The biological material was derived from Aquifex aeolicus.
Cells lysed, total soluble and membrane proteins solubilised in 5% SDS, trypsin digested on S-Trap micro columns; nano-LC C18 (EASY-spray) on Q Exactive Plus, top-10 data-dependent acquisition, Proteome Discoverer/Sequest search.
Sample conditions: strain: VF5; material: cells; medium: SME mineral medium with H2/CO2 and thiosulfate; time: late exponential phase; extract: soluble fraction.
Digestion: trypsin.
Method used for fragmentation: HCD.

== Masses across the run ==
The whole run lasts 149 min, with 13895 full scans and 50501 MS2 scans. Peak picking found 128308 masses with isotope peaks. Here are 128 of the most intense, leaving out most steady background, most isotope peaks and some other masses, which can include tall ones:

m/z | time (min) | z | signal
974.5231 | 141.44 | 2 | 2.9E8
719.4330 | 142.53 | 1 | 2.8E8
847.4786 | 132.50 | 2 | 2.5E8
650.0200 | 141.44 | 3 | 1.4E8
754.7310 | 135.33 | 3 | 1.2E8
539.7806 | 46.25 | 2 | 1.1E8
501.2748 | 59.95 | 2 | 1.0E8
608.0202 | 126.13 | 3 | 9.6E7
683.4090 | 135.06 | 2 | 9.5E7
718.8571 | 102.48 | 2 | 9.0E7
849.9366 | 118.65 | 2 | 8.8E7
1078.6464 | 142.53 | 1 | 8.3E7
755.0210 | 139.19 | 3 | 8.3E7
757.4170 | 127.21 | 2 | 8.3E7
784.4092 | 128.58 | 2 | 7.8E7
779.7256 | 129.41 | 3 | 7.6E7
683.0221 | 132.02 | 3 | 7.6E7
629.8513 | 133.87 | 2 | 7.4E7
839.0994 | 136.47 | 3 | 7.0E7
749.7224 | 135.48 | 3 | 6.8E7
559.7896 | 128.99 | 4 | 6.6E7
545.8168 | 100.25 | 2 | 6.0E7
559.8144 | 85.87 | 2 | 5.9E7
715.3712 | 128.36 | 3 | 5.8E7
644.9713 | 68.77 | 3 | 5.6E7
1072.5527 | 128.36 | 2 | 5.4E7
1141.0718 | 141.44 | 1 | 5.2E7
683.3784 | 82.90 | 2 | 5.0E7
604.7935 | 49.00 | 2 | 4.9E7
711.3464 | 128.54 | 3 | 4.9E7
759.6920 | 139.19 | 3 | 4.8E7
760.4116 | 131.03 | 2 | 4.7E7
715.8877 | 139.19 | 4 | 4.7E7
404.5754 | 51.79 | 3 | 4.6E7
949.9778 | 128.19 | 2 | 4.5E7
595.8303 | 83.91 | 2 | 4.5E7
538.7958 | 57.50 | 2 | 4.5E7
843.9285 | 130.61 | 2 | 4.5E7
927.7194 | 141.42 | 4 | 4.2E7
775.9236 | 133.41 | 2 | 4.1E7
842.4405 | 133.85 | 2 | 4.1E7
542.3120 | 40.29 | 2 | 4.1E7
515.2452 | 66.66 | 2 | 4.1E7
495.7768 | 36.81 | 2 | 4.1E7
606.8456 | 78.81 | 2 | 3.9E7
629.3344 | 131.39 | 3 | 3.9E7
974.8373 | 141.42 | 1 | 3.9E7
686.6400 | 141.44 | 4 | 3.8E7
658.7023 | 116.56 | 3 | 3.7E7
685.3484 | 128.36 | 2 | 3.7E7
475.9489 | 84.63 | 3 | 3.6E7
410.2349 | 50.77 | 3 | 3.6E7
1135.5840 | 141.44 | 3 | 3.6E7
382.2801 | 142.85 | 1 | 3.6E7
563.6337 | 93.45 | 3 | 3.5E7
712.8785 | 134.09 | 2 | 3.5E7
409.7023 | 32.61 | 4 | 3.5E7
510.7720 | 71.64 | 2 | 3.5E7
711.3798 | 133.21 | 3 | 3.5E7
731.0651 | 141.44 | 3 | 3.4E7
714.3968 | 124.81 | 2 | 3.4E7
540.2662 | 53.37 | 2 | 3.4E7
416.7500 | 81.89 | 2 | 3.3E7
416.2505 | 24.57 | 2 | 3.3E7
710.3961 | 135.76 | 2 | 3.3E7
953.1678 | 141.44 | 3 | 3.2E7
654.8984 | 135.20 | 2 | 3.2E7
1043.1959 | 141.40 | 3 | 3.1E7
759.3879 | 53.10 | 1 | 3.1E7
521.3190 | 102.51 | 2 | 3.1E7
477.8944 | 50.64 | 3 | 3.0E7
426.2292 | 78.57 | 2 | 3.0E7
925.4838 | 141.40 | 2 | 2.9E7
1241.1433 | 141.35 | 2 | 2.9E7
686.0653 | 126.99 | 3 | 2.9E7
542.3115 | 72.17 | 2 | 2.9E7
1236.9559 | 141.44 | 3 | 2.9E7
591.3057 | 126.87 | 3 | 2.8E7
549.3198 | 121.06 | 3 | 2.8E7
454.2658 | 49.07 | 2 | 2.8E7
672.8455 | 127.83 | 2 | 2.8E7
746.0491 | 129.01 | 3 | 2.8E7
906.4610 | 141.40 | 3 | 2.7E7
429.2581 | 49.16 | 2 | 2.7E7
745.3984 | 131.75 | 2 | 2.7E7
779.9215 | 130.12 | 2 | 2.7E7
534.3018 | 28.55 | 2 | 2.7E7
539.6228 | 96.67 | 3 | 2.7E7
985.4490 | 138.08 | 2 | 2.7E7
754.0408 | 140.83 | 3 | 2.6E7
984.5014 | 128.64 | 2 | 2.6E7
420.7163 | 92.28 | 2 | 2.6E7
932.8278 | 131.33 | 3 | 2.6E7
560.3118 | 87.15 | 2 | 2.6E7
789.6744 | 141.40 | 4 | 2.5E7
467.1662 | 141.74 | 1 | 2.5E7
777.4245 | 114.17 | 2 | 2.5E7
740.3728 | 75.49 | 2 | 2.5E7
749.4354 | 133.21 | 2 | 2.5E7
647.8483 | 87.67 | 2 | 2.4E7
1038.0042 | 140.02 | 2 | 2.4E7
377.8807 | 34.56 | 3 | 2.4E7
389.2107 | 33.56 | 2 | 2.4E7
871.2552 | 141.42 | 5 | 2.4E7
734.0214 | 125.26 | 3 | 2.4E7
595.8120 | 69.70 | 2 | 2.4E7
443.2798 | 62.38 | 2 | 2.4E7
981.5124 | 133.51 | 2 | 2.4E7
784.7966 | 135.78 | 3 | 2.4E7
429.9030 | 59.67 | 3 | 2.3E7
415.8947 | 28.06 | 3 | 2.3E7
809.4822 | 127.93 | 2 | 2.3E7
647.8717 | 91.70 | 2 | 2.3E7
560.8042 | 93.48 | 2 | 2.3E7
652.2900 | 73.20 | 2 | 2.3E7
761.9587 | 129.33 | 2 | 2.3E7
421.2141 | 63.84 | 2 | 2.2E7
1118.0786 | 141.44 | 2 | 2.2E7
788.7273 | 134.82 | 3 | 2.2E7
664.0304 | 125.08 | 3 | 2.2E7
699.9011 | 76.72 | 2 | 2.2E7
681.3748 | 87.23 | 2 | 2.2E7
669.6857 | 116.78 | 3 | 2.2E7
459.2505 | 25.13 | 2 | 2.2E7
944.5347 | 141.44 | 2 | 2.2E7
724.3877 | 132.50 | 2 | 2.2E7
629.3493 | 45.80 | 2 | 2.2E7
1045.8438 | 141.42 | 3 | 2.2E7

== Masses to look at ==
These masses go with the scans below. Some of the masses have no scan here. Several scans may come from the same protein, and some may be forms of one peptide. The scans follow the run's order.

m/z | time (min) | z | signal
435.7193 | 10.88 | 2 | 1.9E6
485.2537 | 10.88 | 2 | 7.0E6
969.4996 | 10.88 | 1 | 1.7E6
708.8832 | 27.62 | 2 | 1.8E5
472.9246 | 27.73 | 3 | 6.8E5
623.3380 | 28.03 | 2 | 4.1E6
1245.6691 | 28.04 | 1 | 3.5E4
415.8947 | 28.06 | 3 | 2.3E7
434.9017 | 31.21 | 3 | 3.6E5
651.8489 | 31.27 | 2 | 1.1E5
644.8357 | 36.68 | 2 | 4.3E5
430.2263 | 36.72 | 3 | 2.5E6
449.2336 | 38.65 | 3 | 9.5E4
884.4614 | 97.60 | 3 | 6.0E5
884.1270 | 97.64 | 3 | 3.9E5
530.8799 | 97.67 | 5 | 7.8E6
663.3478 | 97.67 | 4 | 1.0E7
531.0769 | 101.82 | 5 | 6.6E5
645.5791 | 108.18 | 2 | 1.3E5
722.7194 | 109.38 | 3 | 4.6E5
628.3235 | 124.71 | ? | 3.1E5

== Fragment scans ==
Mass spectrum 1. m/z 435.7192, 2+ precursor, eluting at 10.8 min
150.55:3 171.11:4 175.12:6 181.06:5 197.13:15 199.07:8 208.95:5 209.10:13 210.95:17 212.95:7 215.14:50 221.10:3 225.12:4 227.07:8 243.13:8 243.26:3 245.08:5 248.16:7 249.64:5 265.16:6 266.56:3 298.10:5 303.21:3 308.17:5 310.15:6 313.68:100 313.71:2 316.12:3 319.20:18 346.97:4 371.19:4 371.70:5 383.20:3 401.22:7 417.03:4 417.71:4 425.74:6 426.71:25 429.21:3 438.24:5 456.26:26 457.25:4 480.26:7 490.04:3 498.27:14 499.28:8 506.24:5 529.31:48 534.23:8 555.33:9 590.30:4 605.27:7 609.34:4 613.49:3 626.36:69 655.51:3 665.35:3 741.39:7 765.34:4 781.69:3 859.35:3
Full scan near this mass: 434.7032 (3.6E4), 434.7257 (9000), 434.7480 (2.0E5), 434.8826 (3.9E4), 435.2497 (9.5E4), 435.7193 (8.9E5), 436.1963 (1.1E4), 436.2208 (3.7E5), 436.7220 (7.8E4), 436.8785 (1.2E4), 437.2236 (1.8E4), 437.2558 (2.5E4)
Sequences that fit:
1. EDAVHATK	near certain, 99%
Peak annotations: 313.68 (y6++) | 626.36 (y6) | 456.26 (y4) | 426.71 (p-H2O++) | 319.20 (y3) | 209.10 (int. HA) | 555.33 (y5) | 534.23 (b5-H2O) | 227.07 (b2-H2O) | 248.16 (y2) | 605.27 (b6-H2O) | 741.39 (y7) | 310.15 (int. HAT) | 245.08 (b2) | 308.17 (int. AVH) | 298.10 (b3-H2O) | 609.34 (y6-NH3) | 371.19 (y7++) | 171.11 (int. AV) | 316.12 (b3)

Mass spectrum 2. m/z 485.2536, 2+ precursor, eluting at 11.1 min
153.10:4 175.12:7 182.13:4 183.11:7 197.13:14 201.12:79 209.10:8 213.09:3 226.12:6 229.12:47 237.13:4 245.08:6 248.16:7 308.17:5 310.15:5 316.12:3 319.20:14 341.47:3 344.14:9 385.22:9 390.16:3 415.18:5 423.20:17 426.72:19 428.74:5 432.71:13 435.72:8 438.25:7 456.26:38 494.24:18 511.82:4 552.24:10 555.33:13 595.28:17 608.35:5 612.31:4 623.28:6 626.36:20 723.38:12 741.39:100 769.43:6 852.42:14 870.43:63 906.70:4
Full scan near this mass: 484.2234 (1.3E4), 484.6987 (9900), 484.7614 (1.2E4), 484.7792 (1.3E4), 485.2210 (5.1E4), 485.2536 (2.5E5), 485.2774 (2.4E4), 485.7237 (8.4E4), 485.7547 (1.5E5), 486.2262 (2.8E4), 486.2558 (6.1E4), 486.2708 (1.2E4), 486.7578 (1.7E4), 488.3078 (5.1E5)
Compared with scan 1, this peptide measures about 99.07 Da heavier. The two peak together, so the shorter may have broken off the longer in the ion source. Shared peaks include scan 1's y2, y3, y4, y5, y6 and y7. Moved by the same mass: scan 1's b2 to 344.14 (b3 here), b3 to 415.18 (b4 here).
Sequences that fit:
1. VEDAVHATK	near certain, 99%
Peak annotations: 741.39 (y7) | 201.12 (a2) | 870.43 (y8) | 229.12 (b2) | 456.26 (y4) | 626.36 (y6) | 426.72 (y8-H2O++) | 423.20 (int. DAVH) | 852.42 (y8-H2O) | 319.20 (y3) | 555.33 (y5) | 723.38 (y7-H2O) | 344.14 (b3) | 209.10 (int. HA) | 435.72 (y8++) | 248.16 (y2) | 438.25 (y4-H2O) | 245.08 (int. ED) | 308.17 (int. AVH) | 310.15 (int. HAT) | 415.18 (b4) | 608.35 (y6-H2O) | 237.13 (int. VH) | 316.12 (int. EDA)

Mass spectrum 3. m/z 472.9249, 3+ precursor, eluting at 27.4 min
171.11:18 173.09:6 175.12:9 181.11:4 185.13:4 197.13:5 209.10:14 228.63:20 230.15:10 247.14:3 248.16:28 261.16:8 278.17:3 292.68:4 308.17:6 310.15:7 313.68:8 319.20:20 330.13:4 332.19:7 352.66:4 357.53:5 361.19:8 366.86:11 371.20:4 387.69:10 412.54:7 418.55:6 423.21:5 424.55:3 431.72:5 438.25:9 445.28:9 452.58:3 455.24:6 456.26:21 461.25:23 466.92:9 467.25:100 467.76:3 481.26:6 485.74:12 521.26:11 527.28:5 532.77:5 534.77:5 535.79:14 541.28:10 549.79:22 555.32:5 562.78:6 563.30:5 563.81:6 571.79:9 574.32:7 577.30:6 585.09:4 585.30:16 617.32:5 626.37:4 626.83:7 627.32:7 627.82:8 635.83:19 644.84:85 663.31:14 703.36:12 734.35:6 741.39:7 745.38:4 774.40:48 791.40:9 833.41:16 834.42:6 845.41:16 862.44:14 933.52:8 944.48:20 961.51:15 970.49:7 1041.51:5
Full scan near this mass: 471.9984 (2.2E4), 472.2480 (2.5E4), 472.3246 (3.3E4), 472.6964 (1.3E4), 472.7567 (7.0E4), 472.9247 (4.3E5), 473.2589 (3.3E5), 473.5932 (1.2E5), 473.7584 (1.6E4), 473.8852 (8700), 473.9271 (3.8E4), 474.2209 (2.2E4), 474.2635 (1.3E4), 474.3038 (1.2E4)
Against scan 2, the neutral mass is about 447.26 Da heavier. The peaks in common include that scan's y2, y3, y4, y5, y6 and y7. Shifted by that mass: scan 2's b3 to 791.40 (b6 here), b4 to 862.44 (b7 here).
Sequences that fit:
1. KYRVEDAVHATK	near certain, 99%
Peak annotations: 467.25 (p-NH3+++) | 644.84 (y11++) | 248.16 (y2) | 549.79 (b9++) | 456.26 (y4) | 944.48 (b8-NH3) | 319.20 (y3) | 228.63 (y4++) | 635.83 (b11++) | 845.41 (b7-NH3) | 585.30 (b10++) | 961.51 (b8) | 862.44 (b7) | 209.10 (int. HA) | 387.69 (b6-NH3++) | 541.28 (b9-NH3++) | 230.15 (y2-H2O) | 438.25 (y4-H2O) | 791.40 (b6) | 466.92 (p-H2O+++) | 313.68 (y6++) | 933.52 (a8) | 627.82 (b11-NH3++ iso1) | 627.32 (b11-NH3++) | 310.15 (int. HAT) | 741.39 (y7) | 626.83 (b11-H2O++) | 308.17 (int. AVH) | 481.26 (b8++) | 173.09 (int. AT) | 555.32 (y5) | 423.21 (b7-NH3++) | 431.72 (b7++) | 626.37 (y6) | 371.20 (y7++) | 181.11 (int. HA-CO) | 278.17 (y5++)
Probably co-isolated: AVAEEIANK [z=2] - 171.11 (b2) | 261.16 (y2) | 332.19 (y3) | 445.28 (y4) | 574.32 (y5) | 703.36 (y6) | 774.40 (y7)

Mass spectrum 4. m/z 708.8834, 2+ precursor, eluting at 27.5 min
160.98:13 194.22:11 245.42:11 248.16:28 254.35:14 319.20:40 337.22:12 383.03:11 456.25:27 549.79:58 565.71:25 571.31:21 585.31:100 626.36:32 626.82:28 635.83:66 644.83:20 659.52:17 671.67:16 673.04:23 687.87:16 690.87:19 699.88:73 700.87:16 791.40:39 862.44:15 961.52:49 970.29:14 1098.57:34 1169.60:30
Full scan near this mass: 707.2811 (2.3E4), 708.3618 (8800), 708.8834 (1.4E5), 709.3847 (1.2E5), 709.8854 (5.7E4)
The same neutral mass as scan 3, at another charge and at about the same time. The peaks in common include that scan's b9++, b10++, b11++, y2, y3, y4, y6 and y11++.
Sequences that fit:
1. KYRVEDAVHATK	near certain, 99%
Peak annotations: 585.31 (b10++) | 699.88 (p-H2O++) | 635.83 (b11++) | 549.79 (b9++) | 961.52 (b8) | 319.20 (y3) | 791.40 (b6) | 1098.57 (b9) | 626.36 (y6) | 1169.60 (b10) | 248.16 (y2) | 626.82 (b11-H2O++) | 456.25 (y4) | 644.83 (y11++) | 862.44 (b7)

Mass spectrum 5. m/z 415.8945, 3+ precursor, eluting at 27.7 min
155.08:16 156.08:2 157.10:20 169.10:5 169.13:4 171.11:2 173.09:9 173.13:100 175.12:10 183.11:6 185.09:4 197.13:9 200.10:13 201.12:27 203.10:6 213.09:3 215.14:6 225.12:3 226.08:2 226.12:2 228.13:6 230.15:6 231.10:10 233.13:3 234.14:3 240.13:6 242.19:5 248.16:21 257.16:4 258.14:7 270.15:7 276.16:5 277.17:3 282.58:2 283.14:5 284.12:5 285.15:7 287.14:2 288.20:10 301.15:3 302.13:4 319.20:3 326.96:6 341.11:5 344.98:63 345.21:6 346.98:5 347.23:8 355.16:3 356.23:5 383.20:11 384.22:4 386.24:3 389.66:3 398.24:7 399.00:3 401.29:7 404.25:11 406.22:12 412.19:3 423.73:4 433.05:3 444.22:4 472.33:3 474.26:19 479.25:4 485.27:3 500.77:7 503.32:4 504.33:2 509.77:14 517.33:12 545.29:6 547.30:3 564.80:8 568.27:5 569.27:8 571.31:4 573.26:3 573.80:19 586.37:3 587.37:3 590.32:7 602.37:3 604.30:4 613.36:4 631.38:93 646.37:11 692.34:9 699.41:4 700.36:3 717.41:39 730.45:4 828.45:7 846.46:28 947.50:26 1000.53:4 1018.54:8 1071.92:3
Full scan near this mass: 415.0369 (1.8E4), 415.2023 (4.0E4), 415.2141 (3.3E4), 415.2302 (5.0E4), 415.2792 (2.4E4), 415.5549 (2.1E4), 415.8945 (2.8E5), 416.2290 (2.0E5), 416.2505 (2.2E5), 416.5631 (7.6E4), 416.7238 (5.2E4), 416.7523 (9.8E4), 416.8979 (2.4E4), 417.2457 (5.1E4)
Sequences that fit:
1. VGAATEAELKEK	near certain, 99%
Peak annotations: 717.41 (y6) | 846.46 (y7) | 947.50 (y8) | 157.10 (b2) | 573.80 (y11++) | 474.26 (y8++) | 509.77 (y9++) | 200.10 (int. GAA) | 517.33 (y4) | 646.37 (y5) | 404.25 (y3) | 1018.54 (y9) | 564.80 (y11-H2O++) | 828.45 (y7-H2O) | 258.14 (y2-H2O) | 500.77 (y9-H2O++) | 545.29 (y10++) | 228.13 (b3) | 276.16 (y2) | 284.12 (int. ATE-H2O) | 423.73 (y7++) | 699.41 (y6-H2O) | 302.13 (int. ATE) | 1000.53 (y9-H2O) | 301.15 (int. GAAT) | 386.24 (y3-H2O)
Probably co-isolated: TVGAGVVTK [z=2] - 201.12 (b2) | 248.16 (y2) | 347.23 (y3) | 485.27 (b6) | 503.32 (y5) | 631.38 (y7) | 730.45 (y8)

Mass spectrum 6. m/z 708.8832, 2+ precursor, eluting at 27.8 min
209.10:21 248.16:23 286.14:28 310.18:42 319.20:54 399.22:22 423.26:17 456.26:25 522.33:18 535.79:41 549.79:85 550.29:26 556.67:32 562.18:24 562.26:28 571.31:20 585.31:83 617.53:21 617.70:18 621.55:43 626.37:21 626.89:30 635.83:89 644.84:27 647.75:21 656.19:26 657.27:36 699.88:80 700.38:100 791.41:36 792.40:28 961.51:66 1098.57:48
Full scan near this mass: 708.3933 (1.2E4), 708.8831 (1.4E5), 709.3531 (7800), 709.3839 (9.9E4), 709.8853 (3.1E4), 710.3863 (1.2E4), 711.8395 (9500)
The same precursor as scan 4 and at about the same time. Recurring here: that scan's b9++, b10++, b11++, y2, y3, y4, y6 and y11++.
Sequences that fit:
1. KYRVEDAVHATK	near certain, 99%
Peak annotations: 700.38 (p-NH3++) | 635.83 (b11++) | 549.79 (b9++) | 585.31 (b10++) | 699.88 (p-H2O++) | 961.51 (b8) | 319.20 (y3) | 1098.57 (b9) | 791.41 (b6) | 286.14 (int. DAV) | 644.84 (y11++) | 456.26 (y4) | 248.16 (y2) | 626.37 (y6) | 209.10 (int. HA)

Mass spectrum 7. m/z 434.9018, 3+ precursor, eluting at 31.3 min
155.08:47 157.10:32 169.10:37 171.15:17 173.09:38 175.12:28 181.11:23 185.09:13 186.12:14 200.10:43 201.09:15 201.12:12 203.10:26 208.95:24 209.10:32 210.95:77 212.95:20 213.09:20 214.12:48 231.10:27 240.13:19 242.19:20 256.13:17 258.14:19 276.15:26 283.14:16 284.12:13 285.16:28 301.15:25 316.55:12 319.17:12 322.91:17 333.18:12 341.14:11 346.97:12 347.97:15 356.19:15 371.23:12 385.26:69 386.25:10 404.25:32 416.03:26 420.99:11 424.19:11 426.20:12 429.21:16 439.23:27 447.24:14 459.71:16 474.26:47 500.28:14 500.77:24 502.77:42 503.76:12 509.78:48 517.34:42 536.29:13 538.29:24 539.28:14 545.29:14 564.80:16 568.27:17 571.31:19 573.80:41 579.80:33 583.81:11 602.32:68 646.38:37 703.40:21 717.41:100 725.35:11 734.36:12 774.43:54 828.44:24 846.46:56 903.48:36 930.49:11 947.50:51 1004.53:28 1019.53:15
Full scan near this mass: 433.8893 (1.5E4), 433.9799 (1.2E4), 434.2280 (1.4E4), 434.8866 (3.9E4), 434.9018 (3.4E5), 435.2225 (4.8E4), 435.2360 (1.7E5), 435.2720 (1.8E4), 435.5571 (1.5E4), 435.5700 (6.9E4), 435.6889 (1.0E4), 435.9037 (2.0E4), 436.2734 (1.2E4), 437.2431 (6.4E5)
Against scan 5, this peptide measures about 57.02 Da heavier. Shared peaks include scan 5's y5, y6, y7, y8, y8++, y9++, y10++ and y11++. Moved by the same mass: scan 5's b2 to 214.12, b3 to 285.16.
Sequences that fit:
1. [Carbamidomethyl]-VGAATEAELKEK	likely, 80%
Peak annotations: 717.41 (y6) | 846.46 (y7) | 947.50 (y8) | 214.12 (b2) | 509.78 (y9++) | 474.26 (y8++) | 200.10 (int. GAA) | 517.34 (y4) | 573.80 (y11++) | 646.38 (y5) | 404.25 (y3) | 157.10 (b1) | 285.16 (b3) | 439.23 (b5-H2O) | 276.15 (y2) | 301.15 (int. GAAT) | 828.44 (y7-H2O) | 500.77 (y9-H2O++) | 258.14 (y2-H2O) | 568.27 (b6-H2O) | 564.80 (y11-H2O++) | 356.19 (b4) | 545.29 (y10++) | 186.12 (a2) | 536.29 (y10-H2O++) | 371.23 (int. ELK)

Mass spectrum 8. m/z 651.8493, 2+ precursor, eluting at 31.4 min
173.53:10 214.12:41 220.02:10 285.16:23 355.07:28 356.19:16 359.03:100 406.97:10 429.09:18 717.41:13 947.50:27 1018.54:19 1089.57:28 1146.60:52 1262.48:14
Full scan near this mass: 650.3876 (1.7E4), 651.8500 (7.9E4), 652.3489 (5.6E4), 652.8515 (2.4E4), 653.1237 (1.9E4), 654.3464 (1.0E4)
Sequences that fit:
1. [Carbamidomethyl]-VGAATEAELKEK	toss-up, 40%
Peak annotations: 1146.60 (y11) | 214.12 (b2) | 1089.57 (y10) | 947.50 (y8) | 285.16 (b3) | 1018.54 (y9) | 356.19 (b4) | 717.41 (y6)

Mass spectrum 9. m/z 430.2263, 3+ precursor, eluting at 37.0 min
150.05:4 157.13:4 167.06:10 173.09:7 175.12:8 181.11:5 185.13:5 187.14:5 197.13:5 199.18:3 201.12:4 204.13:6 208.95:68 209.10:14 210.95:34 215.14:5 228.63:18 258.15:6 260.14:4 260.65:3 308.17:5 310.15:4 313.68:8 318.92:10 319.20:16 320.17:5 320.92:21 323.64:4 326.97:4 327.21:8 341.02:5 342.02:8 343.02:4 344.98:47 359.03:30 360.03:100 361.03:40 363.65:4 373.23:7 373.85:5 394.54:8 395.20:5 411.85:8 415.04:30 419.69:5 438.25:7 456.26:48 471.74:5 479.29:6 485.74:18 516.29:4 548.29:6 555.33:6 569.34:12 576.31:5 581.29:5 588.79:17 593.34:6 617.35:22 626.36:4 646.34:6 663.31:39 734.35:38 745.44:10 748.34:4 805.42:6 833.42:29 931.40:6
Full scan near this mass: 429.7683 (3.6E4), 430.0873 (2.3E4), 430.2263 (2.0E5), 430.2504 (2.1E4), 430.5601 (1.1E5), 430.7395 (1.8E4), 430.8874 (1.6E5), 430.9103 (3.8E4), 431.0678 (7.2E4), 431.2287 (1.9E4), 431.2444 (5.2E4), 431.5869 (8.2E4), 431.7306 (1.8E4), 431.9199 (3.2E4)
Compared with scan 6, the neutral mass is about 128.09 Da lighter. Recurring here: scan 6's y3, y4 and y6. Moved by the same mass, divided by the ion's charge: that scan's b6 to 663.31 (b5 here), b8 to 833.42 (b7 here), b9++ to 485.74 (b8++ here).
Sequences that fit:
1. YRVEDAVHATK	near certain, 99%
Peak annotations: 456.26 (y4) | 663.31 (b5) | 734.35 (b6) | 833.42 (b7) | 228.63 (y4++) | 485.74 (b8++) | 319.20 (y3) | 313.68 (y6++) | 438.25 (y4-H2O) | 548.29 (b4) | 555.33 (y5) | 805.42 (a7) | 320.17 (b2) | 308.17 (int. AVH) | 626.36 (y6) | 310.15 (int. HAT)

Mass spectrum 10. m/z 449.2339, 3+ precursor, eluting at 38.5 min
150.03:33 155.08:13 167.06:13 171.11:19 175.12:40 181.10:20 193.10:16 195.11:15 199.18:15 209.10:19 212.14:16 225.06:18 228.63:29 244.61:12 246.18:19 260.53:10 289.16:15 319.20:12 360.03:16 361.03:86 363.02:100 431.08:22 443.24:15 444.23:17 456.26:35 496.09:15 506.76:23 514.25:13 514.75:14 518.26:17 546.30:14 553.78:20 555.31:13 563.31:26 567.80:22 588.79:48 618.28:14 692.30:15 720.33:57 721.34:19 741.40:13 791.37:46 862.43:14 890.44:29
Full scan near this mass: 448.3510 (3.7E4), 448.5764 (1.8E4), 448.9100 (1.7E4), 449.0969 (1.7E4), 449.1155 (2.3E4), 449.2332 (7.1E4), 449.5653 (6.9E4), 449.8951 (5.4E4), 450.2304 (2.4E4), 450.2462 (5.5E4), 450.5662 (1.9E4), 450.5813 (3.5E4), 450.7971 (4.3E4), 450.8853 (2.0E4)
Sequences that fit:
1. YRVE[Carbamidomethyl]DAVHATK	long shot, 30%
2. [Carbamidomethyl]-YRVEDAVHATK	long shot, 25%
3. YRVED[Carbamidomethyl]AVHATK	long shot, 15%
Peak annotations for the leading candidate: 720.33 (b5) | 791.37 (b6) | 456.26 (y4) | 228.63 (y4++) | 890.44 (b7) | 443.24 (p-H2O+++) | 514.25 (b8++) | 319.20 (y3)

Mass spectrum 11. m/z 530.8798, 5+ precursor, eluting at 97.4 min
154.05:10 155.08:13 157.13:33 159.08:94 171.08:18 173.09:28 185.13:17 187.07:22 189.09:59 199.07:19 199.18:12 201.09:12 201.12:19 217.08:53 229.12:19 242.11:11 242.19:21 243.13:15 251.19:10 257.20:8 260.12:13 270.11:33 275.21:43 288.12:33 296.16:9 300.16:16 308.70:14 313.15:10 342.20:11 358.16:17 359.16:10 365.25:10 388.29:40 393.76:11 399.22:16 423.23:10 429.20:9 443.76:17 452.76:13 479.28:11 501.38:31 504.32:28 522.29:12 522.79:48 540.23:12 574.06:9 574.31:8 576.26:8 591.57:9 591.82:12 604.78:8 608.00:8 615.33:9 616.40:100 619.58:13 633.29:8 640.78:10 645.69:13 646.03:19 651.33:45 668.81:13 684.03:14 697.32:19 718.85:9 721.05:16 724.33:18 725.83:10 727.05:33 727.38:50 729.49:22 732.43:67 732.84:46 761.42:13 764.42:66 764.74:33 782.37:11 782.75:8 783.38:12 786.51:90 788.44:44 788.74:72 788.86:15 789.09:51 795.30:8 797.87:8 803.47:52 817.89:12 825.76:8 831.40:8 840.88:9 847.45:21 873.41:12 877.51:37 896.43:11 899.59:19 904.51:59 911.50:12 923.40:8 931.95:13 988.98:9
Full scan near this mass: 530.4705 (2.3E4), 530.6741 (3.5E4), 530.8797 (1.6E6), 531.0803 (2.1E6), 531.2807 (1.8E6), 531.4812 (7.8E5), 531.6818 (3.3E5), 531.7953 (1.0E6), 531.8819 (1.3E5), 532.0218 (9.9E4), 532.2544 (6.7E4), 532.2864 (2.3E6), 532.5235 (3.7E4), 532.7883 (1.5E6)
Sequences that fit:
1. ASEALEDLKGDNHDQQLGIDIIKK	near certain, 99%
Peak annotations: 616.40 (y5) | 159.08 (b2) | 786.51 (y7) | 727.38 (y19+++ iso1) | 275.21 (y2) | 388.29 (y3) | 288.12 (b3) | 764.74 (y20+++) | 727.05 (y19+++) | 270.11 (b3-H2O) | 501.38 (y4) | 729.49 (y6) | 847.45 (y15++) | 899.59 (y8) | 646.03 (y17+++ iso1) | 358.16 (int. LED) | 399.22 (int. LGID) | 308.70 (y5++) | 684.03 (y18+++) | 645.69 (y17+++) | 260.12 (a3) | 761.42 (y13++) | 911.50 (y16++) | 393.76 (y7++) | 342.20 (int. IDI) | 251.19 (y4++) | 365.25 (y6++) | 359.16 (b4) | 429.20 (int. ALED) | 257.20 (y2-H2O) | 608.00 (y16+++)
Probably co-isolated: SATADLPLFK [z=2] - 504.32 (y4) | 732.43 (y6) | 803.47 (y7) | 904.51 (y8)

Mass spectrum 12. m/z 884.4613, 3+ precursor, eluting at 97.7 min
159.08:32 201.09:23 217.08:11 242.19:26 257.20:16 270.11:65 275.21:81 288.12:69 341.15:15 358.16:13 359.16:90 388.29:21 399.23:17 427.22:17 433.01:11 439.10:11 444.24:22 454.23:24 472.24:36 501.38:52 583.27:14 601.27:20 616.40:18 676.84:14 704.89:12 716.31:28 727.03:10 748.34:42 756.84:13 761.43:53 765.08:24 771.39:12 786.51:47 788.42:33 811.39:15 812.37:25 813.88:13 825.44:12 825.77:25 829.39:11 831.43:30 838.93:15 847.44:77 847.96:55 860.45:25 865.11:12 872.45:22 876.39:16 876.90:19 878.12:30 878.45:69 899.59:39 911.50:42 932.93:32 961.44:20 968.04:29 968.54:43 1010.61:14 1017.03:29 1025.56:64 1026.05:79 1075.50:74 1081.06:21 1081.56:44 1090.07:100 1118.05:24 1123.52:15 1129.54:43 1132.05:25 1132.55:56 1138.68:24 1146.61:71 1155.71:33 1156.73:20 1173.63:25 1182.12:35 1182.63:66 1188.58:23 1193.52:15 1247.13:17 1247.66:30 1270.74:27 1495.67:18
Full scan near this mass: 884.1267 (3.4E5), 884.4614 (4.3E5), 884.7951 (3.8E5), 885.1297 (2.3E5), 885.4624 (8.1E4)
Sequences that fit:
1. ASEALEDLKGDNHDQQLGIDIIKK via the M+1 peak	near certain, 99%
Peak annotations: 1090.07 (y19++) | 359.16 (b4) | 275.21 (y2) | 847.44 (y15++) | 1075.50 (b20++) | 1146.61 (y20++) | 878.45 (p-NH3+++) | 288.12 (b3) | 1182.63 (y21++ iso1) | 270.11 (b3-H2O) | 1132.55 (b21++ iso1) | 761.43 (y13++) | 501.38 (y4) | 786.51 (y7) | 1081.56 (y19-NH3++) | 968.54 (y17++ iso1) | 1129.54 (b11) | 911.50 (y16++) | 748.34 (b14++) | 899.59 (y8) | 472.24 (b5) | 1182.12 (y21++) | 788.42 (y21+++) | 1155.71 (y10) | 932.93 (b17++) | 159.08 (b2) | 831.43 (y22+++) | 878.12 (p-H2O+++) | 968.04 (y17++) | 1017.03 (y18-NH3++) | 716.31 (b7) | 1270.74 (y11) | 242.19 (int. LK) | 1173.63 (y21-NH3++) | 812.37 (b15++) | 860.45 (y23+++) | 1132.05 (b21++) | 454.23 (b5-H2O) | 1138.68 (y10-NH3) | 1188.58 (b22++) | 201.09 (int. EA) | 444.24 (a5) | 388.29 (y3) | 1081.06 (y19-H2O++) | 961.44 (b18++) | 601.27 (b6) | 876.90 (b16++ iso1) | 616.40 (y5) | 1495.67 (b14) | 399.23 (int. LGID) | 876.39 (b16++) | 257.20 (y2-H2O) | 341.15 (b4-H2O) | 838.93 (y15-NH3++) | 1123.52 (b21-NH3++) | 583.27 (b6-H2O) | 1010.61 (y9-NH3) | 358.16 (int. LED) | 829.39 (b8) | 217.08 (int. SE)

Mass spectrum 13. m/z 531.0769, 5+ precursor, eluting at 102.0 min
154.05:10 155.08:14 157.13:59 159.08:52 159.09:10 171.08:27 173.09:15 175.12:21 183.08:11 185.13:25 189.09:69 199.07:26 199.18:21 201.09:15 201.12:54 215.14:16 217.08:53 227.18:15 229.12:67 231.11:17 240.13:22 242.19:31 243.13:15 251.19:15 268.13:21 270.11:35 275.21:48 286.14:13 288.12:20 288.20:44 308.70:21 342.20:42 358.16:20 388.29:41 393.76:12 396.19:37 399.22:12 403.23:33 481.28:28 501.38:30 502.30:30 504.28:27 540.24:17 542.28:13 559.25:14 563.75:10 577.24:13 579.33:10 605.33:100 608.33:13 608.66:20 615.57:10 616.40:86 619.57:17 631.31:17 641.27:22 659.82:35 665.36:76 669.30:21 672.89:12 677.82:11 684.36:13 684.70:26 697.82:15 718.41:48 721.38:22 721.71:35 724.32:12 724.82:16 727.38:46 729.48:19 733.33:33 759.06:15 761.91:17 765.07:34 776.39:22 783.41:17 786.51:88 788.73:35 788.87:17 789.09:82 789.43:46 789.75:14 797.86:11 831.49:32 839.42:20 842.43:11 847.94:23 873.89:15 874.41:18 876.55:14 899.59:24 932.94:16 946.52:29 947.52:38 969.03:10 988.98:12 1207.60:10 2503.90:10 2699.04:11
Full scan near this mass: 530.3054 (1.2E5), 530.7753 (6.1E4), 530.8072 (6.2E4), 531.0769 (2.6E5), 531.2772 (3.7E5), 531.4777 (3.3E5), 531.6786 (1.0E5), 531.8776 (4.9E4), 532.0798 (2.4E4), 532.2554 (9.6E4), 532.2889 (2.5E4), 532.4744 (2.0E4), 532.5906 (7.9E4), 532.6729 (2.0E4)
Against scan 11, this peptide measures about 0.99 Da heavier. Recurring here: that scan's y4, y4++, y5, y5++, y6, y7, y7++ and y8. Moved by the same mass, divided by the ion's charge: scan 11's y13++ to 761.91, y15++ to 847.94, y16+++ to 608.33, y18+++ to 684.36, y19+++ to 727.38.
Sequences that fit:
1. ASEALEDLKGDN[Deamidated]HDQQLGIDIIKK	likely, 70%
2. ASEALEDLKGDNHDQQ[Deamidated]LGIDIIKK	long shot, 15%
3. ASEALEDLKGDNHDQ[Deamidated]QLGIDIIKK	long shot, 15%
Peak annotations for the leading candidate: 786.51 (y7) | 616.40 (y5) | 159.08 (b2) | 275.21 (y2) | 727.38 (y19+++) | 342.20 (int. IDI) | 388.29 (y3) | 270.11 (b3-H2O) | 765.07 (y20+++) | 501.38 (y4) | 684.70 (y18+++ iso1) | 899.59 (y8) | 847.94 (y15++) | 308.70 (y5++) | 608.66 (y16+++ iso1) | 358.16 (int. LED) | 839.42 (y15-NH3++) | 288.12 (b3) | 729.48 (y6) | 761.91 (y13++) | 251.19 (y4++) | 608.33 (y16+++) | 286.14 (int. GID) | 684.36 (y18+++) | 393.76 (y7++) | 399.22 (int. LGID)

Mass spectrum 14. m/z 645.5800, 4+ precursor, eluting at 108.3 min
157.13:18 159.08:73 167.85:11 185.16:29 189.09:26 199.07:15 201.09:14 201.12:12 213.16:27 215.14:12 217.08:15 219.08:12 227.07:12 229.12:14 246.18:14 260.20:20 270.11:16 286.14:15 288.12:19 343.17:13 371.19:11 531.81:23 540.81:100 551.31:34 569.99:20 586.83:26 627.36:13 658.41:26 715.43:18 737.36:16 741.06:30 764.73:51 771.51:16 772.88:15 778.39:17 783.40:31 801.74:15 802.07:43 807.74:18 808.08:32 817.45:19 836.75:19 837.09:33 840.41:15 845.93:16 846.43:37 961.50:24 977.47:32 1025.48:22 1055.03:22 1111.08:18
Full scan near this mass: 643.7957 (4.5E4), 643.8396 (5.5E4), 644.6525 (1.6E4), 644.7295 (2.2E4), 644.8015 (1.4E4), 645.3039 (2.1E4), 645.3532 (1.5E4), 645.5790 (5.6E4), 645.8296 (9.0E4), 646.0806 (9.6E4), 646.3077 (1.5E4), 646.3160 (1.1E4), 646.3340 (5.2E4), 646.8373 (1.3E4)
Sequences that fit:
1. ASEALE[Carbamidomethyl]DLKGDNHDQQLGIDIIK	long shot, 15%
2. ASEALEDLKGDNHDQQLGID[Carbamidomethyl]IIK	long shot, 10%
3. ASEALED[Carbamidomethyl]LKGDNHDQQLGIDIIK	long shot, 5%
Peak annotations for the leading candidate: 159.08 (b2) | 764.73 (y20+++) | 837.09 (y22+++ iso1) | 808.08 (y21+++ iso1) | 783.40 (y14++) | 741.06 (y19+++) | 658.41 (y6) | 961.50 (y17++) | 260.20 (y2) | 836.75 (y22+++) | 288.12 (b3) | 1111.08 (y19++) | 807.74 (y21+++) | 270.11 (b3-H2O) | 286.14 (int. GID)

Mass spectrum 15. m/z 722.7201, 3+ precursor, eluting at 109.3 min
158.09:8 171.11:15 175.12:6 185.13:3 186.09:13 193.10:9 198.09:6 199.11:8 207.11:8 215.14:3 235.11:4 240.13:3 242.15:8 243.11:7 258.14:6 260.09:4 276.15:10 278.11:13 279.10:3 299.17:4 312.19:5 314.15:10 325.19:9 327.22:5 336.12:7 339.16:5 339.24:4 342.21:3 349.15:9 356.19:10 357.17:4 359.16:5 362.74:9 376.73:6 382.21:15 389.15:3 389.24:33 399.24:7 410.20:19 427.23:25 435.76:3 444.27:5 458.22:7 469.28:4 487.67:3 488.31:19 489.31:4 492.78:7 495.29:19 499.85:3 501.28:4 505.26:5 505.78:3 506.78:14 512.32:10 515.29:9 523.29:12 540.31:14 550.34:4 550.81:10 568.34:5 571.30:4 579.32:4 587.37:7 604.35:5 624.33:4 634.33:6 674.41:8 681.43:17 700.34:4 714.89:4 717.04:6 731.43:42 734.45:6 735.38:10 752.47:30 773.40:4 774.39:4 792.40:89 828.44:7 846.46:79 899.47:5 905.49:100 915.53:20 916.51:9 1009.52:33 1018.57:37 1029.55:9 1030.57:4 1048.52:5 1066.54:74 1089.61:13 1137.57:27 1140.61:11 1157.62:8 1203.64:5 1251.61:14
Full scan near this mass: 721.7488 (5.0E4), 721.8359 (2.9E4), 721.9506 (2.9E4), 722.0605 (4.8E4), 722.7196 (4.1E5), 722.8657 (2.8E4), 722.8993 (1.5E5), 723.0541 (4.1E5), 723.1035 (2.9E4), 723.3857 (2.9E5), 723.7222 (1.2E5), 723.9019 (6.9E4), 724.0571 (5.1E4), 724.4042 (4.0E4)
Sequences that fit:
1. TPLKQIAYNAGYDGSVVLEK	near certain, 99%
Peak annotations: 846.46 (y8) | 1066.54 (y10) | 731.43 (y7) | 1009.52 (y9) | 389.24 (y3) | 752.47 (b7) | 1137.57 (y11) | 915.53 (b8) | 488.31 (y4) | 681.43 (b6) | 171.11 (a2) | 1251.61 (y12) | 506.78 (b9-NH3++) | 278.11 (int. YN) | 186.09 (int. NA) | 1140.61 (b11-NH3) | 276.15 (y2) | 550.81 (b10++) | 515.29 (b9++) | 349.15 (int. AYN) | 158.09 (int. NA-CO) | 199.11 (b2) | 207.11 (int. AY-CO) | 674.41 (y6) | 1157.62 (b11) | 336.12 (int. GYD) | 828.44 (y8-H2O) | 587.37 (y5) | 243.11 (int. NAG) | 717.04 (p-NH3+++) | 734.45 (b7-H2O) | 258.14 (y2-H2O) | 376.73 (b7++) | 1048.52 (y10-H2O) | 505.26 (y9++) | 312.19 (b3) | 568.34 (b5) | 359.16 (int. DGSV) | 235.11 (int. AY) | 579.32 (b11++) | 550.34 (b5-H2O) | 260.09 (int. DGS) | 185.13 (int. IA) | 279.10 (int. YD)
Probably co-isolated: LGANAILGTSMAVAR [z=2] - 175.12 (y1) | 242.15 (b3) | 356.19 (b4) | 427.23 (b5) | 540.31 (b6) | 634.33 (y6) | 735.38 (y7) | 792.40 (y8) | 905.49 (y9) | 1018.57 (y10) | 1089.61 (y11) | 1203.64 (y12)

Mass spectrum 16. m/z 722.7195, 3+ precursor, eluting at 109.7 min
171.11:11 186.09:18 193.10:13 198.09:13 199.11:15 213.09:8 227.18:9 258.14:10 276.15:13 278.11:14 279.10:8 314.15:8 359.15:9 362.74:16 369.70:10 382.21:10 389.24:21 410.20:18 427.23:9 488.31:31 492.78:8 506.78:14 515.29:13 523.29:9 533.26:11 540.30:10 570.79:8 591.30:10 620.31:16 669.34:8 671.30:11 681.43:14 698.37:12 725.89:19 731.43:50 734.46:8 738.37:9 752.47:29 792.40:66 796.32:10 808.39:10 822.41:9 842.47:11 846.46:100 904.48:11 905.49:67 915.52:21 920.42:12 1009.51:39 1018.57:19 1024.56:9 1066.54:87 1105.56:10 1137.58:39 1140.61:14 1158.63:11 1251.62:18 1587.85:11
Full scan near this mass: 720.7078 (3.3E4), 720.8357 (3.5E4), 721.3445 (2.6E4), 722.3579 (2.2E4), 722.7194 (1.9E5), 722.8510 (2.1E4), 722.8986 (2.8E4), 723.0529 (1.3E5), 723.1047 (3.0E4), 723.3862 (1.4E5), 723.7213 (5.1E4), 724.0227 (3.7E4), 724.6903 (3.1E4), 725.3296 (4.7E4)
Same precursor as scan 15 and at about the same time. Shared peaks include that scan's y3, y4, y7, y8, y9, y10, y11 and y12.
Sequences that fit:
1. TPLKQIAYNAGYDGSVVLEK	near certain, 99%
Peak annotations: 846.46 (y8) | 1066.54 (y10) | 731.43 (y7) | 1137.58 (y11) | 1009.51 (y9) | 488.31 (y4) | 752.47 (b7) | 389.24 (y3) | 915.52 (b8) | 186.09 (int. NA) | 1251.62 (y12) | 199.11 (b2) | 278.11 (int. YN) | 681.43 (b6) | 1140.61 (b11-NH3) | 506.78 (b9-NH3++) | 276.15 (y2) | 515.29 (b9++) | 171.11 (a2) | 258.14 (y2-H2O) | 359.15 (int. DGSV) | 734.46 (b7-H2O) | 279.10 (int. YD)

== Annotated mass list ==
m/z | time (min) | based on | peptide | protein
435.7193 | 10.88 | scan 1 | EDAVHATK | groEL
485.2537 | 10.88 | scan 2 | VEDAVHATK | groEL
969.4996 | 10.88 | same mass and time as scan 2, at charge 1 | VEDAVHATK | groEL
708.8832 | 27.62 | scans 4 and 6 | KYRVEDAVHATK | groEL
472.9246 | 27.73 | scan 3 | KYRVEDAVHATK | groEL
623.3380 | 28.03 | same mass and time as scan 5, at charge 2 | VGAATEAELKEK | groEL
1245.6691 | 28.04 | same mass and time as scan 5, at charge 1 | VGAATEAELKEK | groEL
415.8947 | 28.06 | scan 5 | VGAATEAELKEK | groEL
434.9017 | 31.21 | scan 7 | [Carbamidomethyl]-VGAATEAELKEK (uncertain) | groEL, if the peptide is right
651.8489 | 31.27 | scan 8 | [Carbamidomethyl]-VGAATEAELKEK (only a guess) | groEL, if the peptide is right
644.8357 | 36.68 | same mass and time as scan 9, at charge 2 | YRVEDAVHATK | groEL
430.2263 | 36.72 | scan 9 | YRVEDAVHATK | groEL
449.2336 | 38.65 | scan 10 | YRVE[Carbamidomethyl]DAVHATK (only a guess) | groEL, if the peptide is right
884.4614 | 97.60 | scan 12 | ASEALEDLKGDNHDQQLGIDIIKK via the M+1 peak | groEL
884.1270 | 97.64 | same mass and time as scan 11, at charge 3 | ASEALEDLKGDNHDQQLGIDIIKK | groEL
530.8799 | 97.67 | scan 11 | ASEALEDLKGDNHDQQLGIDIIKK | groEL
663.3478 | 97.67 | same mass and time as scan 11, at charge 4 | ASEALEDLKGDNHDQQLGIDIIKK | groEL
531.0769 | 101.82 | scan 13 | ASEALEDLKGDN[Deamidated]HDQQLGIDIIKK (site uncertain) | groEL
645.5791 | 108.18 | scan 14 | ASEALE[Carbamidomethyl]DLKGDNHDQQLGIDIIK (only a guess) | groEL, if the peptide is right
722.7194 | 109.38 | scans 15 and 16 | TPLKQIAYNAGYDGSVVLEK | groEL
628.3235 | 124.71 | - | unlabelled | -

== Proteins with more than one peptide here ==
- Scans 1, 2, 3, 4, 5, 6, 9, 11, 12, 13, 15 and 16: 7 peptides of Chaperonin GroEL (groEL, O67943). These scans cover residues 381-404, 422-445 and 449-468 of its 545 residues. Scans 7, 8, 10 and 14 may belong here too.